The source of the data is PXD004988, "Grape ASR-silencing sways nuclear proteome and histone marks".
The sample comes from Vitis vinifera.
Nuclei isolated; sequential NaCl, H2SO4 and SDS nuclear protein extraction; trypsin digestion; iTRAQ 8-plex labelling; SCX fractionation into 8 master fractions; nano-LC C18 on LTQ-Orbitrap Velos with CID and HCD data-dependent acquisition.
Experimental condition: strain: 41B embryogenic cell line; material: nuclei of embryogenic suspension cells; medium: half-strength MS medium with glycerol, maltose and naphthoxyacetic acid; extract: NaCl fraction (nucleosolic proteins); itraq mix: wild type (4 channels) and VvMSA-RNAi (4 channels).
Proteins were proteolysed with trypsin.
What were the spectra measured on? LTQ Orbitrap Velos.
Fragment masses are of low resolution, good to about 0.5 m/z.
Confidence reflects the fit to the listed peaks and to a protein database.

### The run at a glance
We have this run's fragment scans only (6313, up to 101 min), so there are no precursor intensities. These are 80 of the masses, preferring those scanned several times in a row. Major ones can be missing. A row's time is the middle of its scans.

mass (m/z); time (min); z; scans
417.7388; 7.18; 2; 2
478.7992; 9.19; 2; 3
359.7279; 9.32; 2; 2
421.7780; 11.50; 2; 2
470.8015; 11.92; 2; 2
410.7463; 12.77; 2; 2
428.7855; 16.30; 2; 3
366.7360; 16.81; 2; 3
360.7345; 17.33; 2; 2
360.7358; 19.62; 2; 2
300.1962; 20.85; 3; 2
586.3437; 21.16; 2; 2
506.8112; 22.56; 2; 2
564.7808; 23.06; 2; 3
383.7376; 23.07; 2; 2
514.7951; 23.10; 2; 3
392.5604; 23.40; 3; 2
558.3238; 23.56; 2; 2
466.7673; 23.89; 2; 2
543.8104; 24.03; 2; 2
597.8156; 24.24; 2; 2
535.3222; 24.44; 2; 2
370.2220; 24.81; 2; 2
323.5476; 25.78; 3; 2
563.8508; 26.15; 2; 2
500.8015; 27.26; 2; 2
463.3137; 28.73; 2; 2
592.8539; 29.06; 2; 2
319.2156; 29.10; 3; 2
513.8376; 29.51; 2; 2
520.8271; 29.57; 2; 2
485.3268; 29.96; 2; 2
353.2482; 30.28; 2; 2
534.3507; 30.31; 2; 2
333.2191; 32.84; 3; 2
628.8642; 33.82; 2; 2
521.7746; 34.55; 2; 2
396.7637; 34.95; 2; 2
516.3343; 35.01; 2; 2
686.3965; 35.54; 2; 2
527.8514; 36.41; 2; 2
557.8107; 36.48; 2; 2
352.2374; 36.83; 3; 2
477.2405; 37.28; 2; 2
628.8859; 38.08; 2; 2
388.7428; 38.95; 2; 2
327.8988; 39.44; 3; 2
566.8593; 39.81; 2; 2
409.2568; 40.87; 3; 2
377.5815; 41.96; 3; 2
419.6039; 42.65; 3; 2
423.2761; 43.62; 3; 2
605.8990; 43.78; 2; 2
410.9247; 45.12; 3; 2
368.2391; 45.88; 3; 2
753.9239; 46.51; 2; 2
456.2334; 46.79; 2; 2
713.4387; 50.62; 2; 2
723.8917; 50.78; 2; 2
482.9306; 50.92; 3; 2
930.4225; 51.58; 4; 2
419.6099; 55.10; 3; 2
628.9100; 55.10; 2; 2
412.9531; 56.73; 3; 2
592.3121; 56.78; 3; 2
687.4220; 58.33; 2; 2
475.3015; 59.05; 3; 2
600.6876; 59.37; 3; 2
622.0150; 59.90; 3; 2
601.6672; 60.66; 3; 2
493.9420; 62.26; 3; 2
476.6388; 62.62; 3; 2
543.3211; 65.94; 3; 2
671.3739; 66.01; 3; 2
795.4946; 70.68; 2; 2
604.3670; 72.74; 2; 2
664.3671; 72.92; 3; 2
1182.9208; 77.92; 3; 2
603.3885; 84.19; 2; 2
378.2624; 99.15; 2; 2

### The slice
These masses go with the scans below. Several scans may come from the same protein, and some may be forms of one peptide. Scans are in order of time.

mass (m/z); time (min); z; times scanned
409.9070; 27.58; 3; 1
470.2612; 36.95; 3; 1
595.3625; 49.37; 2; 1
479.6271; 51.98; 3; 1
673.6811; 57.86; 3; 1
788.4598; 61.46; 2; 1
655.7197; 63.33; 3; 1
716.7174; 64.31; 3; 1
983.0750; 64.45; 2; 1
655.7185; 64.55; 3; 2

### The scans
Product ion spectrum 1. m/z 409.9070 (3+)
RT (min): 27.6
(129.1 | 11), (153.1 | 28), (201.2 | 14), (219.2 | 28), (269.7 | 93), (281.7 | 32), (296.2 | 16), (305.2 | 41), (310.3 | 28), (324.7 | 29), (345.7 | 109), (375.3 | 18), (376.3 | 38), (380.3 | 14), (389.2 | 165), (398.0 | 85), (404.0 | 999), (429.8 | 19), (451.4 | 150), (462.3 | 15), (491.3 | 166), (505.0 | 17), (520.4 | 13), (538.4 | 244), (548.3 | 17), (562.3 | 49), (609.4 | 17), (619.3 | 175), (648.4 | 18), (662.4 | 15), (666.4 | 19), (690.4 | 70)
Call: (itraq8)-ADAGASK(itraq8) (confidence 0.99)
From: Eukaryotic translation initiation factor 5A (IF5A_3, A0A438GN25)
Peak identities:
mz,ion
451.4,y1
538.4,y2
269.7,y2++
305.2,y3++
666.4,y4
376.3,b1
491.3,b2
562.3,b3
281.7,b3++
619.3,b4
310.3,b4++
690.4,b5
345.7,b5++
389.2,b6++
324.7,y4-H2O++
404.0,p-H2O+++

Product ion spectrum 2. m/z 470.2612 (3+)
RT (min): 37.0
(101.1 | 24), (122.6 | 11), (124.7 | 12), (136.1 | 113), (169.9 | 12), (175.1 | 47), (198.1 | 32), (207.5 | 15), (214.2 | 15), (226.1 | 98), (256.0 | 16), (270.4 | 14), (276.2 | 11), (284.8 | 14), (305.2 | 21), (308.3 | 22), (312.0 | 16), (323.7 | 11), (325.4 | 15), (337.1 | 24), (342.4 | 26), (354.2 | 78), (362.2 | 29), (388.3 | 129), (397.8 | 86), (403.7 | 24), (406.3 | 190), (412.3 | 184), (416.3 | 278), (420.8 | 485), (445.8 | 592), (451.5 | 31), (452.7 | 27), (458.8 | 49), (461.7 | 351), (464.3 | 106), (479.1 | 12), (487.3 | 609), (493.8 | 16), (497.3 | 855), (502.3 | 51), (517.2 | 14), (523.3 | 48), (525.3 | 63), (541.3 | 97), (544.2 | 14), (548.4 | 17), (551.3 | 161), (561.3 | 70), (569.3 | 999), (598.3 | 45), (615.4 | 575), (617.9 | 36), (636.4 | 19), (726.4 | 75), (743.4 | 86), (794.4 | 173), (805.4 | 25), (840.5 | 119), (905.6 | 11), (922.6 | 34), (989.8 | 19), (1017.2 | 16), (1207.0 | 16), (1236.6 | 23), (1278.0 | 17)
Call: (itraq8)-TYPQQAGAIR (confidence 0.90)
From: Eukaryotic translation initiation factor 5A (IF5A_3, A0A438GN25)
Peak identities:
mz,ion
175.1,y1
416.3,y4
487.3,y5
615.4,y6
308.3,y6++
743.4,y7
840.5,y8
420.8,y8++
502.3,y9++
406.3,b1
569.3,b2
794.4,b4
397.8,b4++
922.6,b5
461.7,b5++
497.3,b6++
561.3,b8++
617.9,b9++
598.3,y6-NH3
726.4,y7-NH3
551.3,b2-H2O
541.3,a2
464.3,p-H2O+++
136.1,imm. Y

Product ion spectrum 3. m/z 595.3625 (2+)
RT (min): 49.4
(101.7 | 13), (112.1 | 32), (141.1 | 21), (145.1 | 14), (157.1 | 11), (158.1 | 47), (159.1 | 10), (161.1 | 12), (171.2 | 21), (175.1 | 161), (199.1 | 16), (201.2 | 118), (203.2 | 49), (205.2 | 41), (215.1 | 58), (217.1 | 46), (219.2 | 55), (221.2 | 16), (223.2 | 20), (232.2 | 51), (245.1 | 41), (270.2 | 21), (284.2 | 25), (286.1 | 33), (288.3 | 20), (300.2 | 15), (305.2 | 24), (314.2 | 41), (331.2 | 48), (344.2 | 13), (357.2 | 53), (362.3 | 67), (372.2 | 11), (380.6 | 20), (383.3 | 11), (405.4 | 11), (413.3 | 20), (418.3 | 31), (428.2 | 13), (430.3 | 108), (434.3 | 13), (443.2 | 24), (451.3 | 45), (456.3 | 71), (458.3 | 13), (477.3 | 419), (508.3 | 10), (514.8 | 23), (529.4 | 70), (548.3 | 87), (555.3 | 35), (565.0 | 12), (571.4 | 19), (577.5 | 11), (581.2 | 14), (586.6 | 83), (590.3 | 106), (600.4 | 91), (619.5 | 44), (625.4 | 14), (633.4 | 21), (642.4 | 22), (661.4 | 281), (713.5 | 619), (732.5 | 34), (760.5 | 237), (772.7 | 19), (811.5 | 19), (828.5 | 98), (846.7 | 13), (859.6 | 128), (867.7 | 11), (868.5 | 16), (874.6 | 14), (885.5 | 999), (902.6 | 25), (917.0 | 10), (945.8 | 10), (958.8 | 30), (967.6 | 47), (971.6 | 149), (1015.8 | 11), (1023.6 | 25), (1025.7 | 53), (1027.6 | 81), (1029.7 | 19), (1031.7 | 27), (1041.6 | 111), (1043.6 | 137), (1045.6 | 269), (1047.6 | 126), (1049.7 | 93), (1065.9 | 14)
Call: (itraq8)-GDLAVVVGR (confidence 0.99)
From: Nucleoside diphosphate kinase (VitviT2T_001807, A0ABY9BH20)
Peak identities:
mz,ion
175.1,y1
232.2,y2
331.2,y3
430.3,y4
529.4,y5
600.4,y6
713.5,y7
828.5,y8
362.3,b1
477.3,b2
590.3,b3
661.4,b4
760.5,b5
859.6,b6
158.1,y1-NH3
215.1,y2-NH3
314.2,y3-NH3
633.4,a4
732.5,a5
586.6,p-H2O++

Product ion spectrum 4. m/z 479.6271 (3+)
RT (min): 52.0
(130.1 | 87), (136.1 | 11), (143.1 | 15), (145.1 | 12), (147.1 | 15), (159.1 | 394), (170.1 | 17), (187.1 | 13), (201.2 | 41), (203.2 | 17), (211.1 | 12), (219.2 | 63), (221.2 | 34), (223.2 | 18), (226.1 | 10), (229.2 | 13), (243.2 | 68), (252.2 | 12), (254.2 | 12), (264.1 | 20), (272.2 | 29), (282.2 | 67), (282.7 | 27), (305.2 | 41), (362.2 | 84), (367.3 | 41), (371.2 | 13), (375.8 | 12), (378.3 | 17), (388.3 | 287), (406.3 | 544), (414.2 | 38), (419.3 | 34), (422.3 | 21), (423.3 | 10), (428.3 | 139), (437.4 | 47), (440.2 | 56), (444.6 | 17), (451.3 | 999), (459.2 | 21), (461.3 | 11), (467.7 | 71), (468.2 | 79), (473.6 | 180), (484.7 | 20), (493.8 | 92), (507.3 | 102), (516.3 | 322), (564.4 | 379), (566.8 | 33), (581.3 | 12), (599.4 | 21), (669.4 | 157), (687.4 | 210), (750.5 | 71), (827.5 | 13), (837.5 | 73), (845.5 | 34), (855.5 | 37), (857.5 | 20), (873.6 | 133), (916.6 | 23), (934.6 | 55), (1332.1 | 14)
Call: (itraq8)-TPPSWLK(itraq8) (confidence 0.99)
From: Small ribosomal subunit protein uS15 N-terminal domain-containing protein (VitviT2T_023490, A0ABY9DCW5)
Peak identities:
mz,ion
451.3,y1
564.4,y2
282.7,y2++
750.5,y3
837.5,y4
419.3,y4++
934.6,y5
467.7,y5++
516.3,y6++
406.3,b1
687.4,b4
873.6,b5
437.4,b5++
493.8,b6++
916.6,y5-H2O
507.3,y6-H2O++
669.4,b4-H2O
855.5,b5-H2O
428.3,b5-H2O++
484.7,b6-H2O++
473.6,p-H2O+++
159.1,imm. W

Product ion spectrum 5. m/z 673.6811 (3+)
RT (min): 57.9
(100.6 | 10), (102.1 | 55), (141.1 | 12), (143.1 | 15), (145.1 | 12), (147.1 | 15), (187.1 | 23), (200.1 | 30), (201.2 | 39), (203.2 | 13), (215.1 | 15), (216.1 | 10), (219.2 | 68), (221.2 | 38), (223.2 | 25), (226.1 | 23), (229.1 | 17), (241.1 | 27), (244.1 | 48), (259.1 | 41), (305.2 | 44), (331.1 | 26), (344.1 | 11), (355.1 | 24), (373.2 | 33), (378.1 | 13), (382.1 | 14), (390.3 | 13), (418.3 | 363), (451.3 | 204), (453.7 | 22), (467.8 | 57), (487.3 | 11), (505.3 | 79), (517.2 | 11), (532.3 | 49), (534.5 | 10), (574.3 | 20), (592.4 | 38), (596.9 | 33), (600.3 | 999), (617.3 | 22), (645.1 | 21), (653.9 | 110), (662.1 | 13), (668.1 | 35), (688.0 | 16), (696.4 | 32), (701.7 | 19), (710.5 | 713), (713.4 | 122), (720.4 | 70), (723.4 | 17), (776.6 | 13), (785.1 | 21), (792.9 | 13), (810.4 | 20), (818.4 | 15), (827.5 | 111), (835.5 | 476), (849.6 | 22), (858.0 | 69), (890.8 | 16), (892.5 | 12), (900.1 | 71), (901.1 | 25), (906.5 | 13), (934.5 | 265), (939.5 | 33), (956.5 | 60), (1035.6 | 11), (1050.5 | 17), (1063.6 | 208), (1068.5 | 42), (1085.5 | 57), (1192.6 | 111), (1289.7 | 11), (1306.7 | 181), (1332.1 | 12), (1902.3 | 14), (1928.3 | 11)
Call: (itraq8)-ISSQDVEENIC(mmts)K(itraq8) (confidence 0.99)
From: Small ribosomal subunit protein uS15 N-terminal domain-containing protein (VitviT2T_023490, A0ABY9DCW5)
Peak identities:
mz,ion
451.3,y1
226.1,y1++
600.3,y2
713.4,y3
827.5,y4
956.5,y5
1085.5,y6
418.3,b1
505.3,b2
592.4,b3
720.4,b4
835.5,b5
934.5,b6
467.8,b6++
1063.6,b7
532.3,b7++
1192.6,b8
596.9,b8++
1306.7,b9
653.9,b9++
710.5,b10++
785.1,b11++
696.4,y3-NH3
939.5,y5-NH3
1068.5,y6-NH3
574.3,b3-H2O
645.1,b9-H2O++

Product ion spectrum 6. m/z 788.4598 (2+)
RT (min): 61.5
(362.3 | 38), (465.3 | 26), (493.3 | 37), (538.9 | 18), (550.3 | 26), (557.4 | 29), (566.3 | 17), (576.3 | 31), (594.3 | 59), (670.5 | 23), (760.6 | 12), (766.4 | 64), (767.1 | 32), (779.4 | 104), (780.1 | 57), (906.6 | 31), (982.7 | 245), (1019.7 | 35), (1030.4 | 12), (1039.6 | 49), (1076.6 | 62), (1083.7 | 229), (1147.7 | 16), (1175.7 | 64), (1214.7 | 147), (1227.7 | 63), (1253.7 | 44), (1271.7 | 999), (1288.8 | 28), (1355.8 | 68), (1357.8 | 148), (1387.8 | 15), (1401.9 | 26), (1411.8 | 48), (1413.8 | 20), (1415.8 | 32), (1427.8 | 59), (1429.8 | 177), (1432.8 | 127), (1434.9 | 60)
Call: (itraq8)-GMTPSQIGVILR (confidence 0.99)
From: Small ribosomal subunit protein uS15 N-terminal domain-containing protein (VitviT2T_023490, A0ABY9DCW5)
Peak identities:
mz,ion
557.4,y5
670.5,y6
982.7,y9
1083.7,y10
1214.7,y11
362.3,b1
493.3,b2
594.3,b3
906.6,b6
1019.7,b7
1076.6,b8
1175.7,b9
1288.8,b10
1401.9,b11
576.3,b3-H2O
1271.7,b10-NH3
465.3,a2
566.3,a3
779.4,p-H2O++

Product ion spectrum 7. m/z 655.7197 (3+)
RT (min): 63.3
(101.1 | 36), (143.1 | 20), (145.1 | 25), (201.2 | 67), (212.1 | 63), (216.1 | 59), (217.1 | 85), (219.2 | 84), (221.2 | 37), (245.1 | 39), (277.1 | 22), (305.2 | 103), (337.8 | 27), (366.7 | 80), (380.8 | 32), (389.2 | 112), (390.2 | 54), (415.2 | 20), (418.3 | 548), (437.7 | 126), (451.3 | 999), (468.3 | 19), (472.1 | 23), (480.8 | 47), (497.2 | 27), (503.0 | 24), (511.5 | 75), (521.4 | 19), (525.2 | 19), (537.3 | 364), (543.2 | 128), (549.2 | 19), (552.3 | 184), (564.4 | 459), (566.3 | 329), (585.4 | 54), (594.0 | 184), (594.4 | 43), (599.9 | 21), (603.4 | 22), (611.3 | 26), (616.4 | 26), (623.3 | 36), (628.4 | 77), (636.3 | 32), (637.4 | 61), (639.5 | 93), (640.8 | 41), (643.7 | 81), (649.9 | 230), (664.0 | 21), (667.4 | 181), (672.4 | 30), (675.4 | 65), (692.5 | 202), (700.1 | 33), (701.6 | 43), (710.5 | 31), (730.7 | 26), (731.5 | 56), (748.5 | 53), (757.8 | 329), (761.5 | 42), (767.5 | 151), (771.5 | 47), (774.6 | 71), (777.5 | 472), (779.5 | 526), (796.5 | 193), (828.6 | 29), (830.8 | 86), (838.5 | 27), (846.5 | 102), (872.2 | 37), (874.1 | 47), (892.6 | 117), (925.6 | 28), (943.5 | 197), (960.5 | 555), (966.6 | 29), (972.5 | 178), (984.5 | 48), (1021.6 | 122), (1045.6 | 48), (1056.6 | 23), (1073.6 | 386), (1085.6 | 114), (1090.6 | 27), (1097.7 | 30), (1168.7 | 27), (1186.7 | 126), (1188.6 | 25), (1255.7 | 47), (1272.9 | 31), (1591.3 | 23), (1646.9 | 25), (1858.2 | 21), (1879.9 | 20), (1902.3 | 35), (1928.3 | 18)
Call: (itraq8)-LPTDDNLLSQIK(itraq8) (confidence 0.99)
From: Eukaryotic translation initiation factor 5A (IF5A_3, A0A438GN25)
Peak identities:
mz,ion
451.3,y1
564.4,y2
692.5,y3
779.5,y4
892.6,y5
774.6,y11++
418.3,b1
616.4,b3
731.5,b4
366.7,b4++
846.5,b5
960.5,b6
480.8,b6++
1073.6,b7
537.3,b7++
1186.7,b8
594.0,b8++
637.4,b9++
701.6,b10++
757.8,b11++
761.5,y4-H2O
1056.6,b7-NH3
1168.7,b8-H2O
1255.7,b9-H2O
628.4,b9-H2O++
649.9,p-H2O+++

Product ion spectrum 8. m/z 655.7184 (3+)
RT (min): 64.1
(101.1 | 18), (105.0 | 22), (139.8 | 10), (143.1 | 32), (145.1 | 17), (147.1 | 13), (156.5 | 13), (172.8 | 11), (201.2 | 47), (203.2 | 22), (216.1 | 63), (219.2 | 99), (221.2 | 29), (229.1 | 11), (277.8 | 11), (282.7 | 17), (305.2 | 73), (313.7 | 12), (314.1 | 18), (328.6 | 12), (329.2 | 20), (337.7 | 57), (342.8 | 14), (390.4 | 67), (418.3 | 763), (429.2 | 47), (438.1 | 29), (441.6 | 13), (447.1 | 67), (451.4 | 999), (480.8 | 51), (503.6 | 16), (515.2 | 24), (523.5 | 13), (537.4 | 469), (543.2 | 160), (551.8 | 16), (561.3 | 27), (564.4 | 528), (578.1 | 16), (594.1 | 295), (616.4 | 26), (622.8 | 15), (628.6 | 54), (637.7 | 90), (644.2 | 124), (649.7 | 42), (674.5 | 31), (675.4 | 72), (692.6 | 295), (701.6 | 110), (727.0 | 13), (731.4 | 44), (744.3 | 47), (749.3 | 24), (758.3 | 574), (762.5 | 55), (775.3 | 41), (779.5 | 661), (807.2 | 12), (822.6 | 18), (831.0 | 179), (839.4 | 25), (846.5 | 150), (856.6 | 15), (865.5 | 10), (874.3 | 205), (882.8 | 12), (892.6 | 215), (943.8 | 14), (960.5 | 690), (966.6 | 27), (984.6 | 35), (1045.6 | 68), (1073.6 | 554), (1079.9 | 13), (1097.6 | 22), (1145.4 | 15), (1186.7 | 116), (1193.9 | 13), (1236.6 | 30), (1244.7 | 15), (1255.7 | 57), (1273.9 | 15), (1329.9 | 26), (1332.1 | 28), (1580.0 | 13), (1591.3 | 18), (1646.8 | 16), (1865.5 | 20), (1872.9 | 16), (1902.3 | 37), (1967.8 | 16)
The same precursor as scan 7. The peaks in common include scan 7's b8++, b9++, b10++, b11++, y1, y2, y4 and y5.
Call: (itraq8)-LPTDDNLLSQIK(itraq8) (confidence 0.99)
From: Eukaryotic translation initiation factor 5A (IF5A_3, A0A438GN25)
Peak identities:
mz,ion
451.4,y1
564.4,y2
779.5,y4
892.6,y5
447.1,y5++
418.3,b1
515.2,b2
616.4,b3
731.4,b4
846.5,b5
960.5,b6
480.8,b6++
1073.6,b7
537.4,b7++
1186.7,b8
594.1,b8++
637.7,b9++
701.6,b10++
758.3,b11++
674.5,y3-H2O
762.5,y4-NH3
1255.7,b9-H2O
628.6,b9-H2O++
692.6,y3 or b10-H2O++
649.7,p-H2O+++

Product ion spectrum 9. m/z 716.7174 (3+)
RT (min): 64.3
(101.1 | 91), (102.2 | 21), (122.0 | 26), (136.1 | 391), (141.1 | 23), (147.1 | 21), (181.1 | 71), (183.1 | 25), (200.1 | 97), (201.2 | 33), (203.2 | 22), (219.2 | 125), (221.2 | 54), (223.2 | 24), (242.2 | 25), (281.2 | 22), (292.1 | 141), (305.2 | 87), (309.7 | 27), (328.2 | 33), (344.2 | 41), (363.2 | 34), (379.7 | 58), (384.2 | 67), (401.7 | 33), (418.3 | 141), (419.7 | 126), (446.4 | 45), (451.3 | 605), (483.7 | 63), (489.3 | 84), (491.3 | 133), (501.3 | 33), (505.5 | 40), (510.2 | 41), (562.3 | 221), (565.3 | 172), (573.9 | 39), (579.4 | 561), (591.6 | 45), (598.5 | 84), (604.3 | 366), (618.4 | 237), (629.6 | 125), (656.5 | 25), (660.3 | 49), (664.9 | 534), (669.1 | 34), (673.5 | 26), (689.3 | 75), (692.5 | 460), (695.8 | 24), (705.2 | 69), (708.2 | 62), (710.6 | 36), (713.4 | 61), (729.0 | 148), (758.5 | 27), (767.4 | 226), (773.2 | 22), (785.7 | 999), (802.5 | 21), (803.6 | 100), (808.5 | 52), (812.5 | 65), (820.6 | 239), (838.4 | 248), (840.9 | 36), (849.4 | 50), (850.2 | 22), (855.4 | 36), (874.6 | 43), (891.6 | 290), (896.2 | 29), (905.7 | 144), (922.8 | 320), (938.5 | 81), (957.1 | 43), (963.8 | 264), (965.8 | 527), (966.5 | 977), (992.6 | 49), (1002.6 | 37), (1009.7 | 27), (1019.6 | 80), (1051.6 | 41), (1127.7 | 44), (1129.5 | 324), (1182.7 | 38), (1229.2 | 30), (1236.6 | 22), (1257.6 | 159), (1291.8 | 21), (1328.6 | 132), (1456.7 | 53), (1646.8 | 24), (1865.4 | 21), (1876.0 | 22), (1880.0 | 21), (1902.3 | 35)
Call: (itraq8)-LAEC(mmts)AQYQAQLQK(itraq8) (confidence 0.99)
From: GRF1-interacting factor 2 (GIF2, A0A438HX67)
Peak identities:
mz,ion
451.3,y1
579.4,y2
692.5,y3
820.6,y4
891.6,y5
446.4,y5++
1019.6,y6
1182.7,y7
418.3,b1
489.3,b2
618.4,b3
767.4,b4
838.4,b5
419.7,b5++
966.5,b6
483.7,b6++
1129.5,b7
565.3,b7++
1257.6,b8
629.6,b8++
1328.6,b9
664.9,b9++
1456.7,b10
729.0,b10++
785.7,b11++
849.4,b12++
562.3,y2-NH3
802.5,y4-H2O
803.6,y4-NH3
874.6,y5-NH3
1002.6,y6-NH3
938.5,a6
136.1,imm. Y

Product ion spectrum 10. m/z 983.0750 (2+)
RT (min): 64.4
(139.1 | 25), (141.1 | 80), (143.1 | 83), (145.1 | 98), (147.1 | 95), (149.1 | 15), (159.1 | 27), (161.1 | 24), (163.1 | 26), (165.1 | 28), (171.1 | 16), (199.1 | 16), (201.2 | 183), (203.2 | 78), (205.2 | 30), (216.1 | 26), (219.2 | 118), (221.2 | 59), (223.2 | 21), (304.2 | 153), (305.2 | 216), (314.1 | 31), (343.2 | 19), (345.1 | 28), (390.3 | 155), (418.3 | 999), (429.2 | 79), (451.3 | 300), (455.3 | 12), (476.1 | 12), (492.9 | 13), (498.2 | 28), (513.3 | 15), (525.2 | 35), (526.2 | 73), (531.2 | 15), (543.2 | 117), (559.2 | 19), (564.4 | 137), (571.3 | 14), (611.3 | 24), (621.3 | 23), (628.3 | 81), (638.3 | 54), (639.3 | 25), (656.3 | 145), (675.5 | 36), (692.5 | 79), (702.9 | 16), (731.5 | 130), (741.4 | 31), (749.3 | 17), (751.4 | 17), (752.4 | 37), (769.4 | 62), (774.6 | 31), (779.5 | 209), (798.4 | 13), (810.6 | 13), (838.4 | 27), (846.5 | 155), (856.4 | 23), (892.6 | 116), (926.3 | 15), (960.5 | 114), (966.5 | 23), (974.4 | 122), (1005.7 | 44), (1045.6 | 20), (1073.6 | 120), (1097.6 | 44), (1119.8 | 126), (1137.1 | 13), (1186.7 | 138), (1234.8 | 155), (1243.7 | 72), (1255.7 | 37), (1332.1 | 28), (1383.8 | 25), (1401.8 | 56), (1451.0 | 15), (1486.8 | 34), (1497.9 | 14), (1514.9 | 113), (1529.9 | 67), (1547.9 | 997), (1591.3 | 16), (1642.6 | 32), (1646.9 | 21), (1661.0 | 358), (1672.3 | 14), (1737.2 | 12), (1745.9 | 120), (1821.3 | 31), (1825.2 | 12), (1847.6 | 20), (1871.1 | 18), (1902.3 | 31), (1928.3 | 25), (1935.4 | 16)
The same neutral mass as scan 7, in a different charge state. Shared peaks include scan 7's b7, b8, y1, y2, y3, y4, y5 and y11++.
Call: (itraq8)-LPTDDNLLSQIK(itraq8) (confidence 0.99)
From: Eukaryotic translation initiation factor 5A (IF5A_3, A0A438GN25)
Peak identities:
mz,ion
451.3,y1
564.4,y2
692.5,y3
779.5,y4
892.6,y5
1005.7,y6
1119.8,y7
1234.8,y8
1547.9,y11
774.6,y11++
418.3,b1
731.5,b4
846.5,b5
960.5,b6
1073.6,b7
1186.7,b8
1401.8,b10
1514.9,b11
1529.9,y11-H2O
1255.7,b9-H2O
1383.8,b10-H2O
1497.9,b11-NH3
390.3,a1
1486.8,a11
974.4,p-H2O++

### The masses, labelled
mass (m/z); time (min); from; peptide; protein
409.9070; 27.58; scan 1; (itraq8)-ADAGASK(itraq8); Eukaryotic translation initiation factor 5A (A0A438GN25)
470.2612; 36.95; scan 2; (itraq8)-TYPQQAGAIR; Eukaryotic translation initiation factor 5A (A0A438GN25)
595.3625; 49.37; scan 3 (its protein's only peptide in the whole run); (itraq8)-GDLAVVVGR; Nucleoside diphosphate kinase (A0ABY9BH20) (rests on one peptide)
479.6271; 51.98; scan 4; (itraq8)-TPPSWLK(itraq8); Small ribosomal subunit protein uS15 N-terminal domain-containing protein (A0ABY9DCW5)
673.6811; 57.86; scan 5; (itraq8)-ISSQDVEENIC(mmts)K(itraq8); Small ribosomal subunit protein uS15 N-terminal domain-containing protein (A0ABY9DCW5)
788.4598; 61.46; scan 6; (itraq8)-GMTPSQIGVILR; Small ribosomal subunit protein uS15 N-terminal domain-containing protein (A0ABY9DCW5)
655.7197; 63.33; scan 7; (itraq8)-LPTDDNLLSQIK(itraq8); Eukaryotic translation initiation factor 5A (A0A438GN25)
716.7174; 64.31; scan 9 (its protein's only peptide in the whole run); (itraq8)-LAEC(mmts)AQYQAQLQK(itraq8); GIF2 (rests on one peptide)
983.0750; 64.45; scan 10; (itraq8)-LPTDDNLLSQIK(itraq8); Eukaryotic translation initiation factor 5A (A0A438GN25)
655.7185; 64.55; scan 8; (itraq8)-LPTDDNLLSQIK(itraq8); Eukaryotic translation initiation factor 5A (A0A438GN25)

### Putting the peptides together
- Scans 1, 2, 7, 8 and 10: 3 peptides of Eukaryotic translation initiation factor 5A (IF5A_3, A0A438GN25). These scans cover residues 12-28 and 106-117 of its 167 residues.
- Scans 4, 5 and 6: 3 peptides of Small ribosomal subunit protein uS15 N-terminal domain-containing protein (VitviT2T_023490, A0ABY9DCW5). These scans cover residues 21-39 and 44-55 of its 315 residues.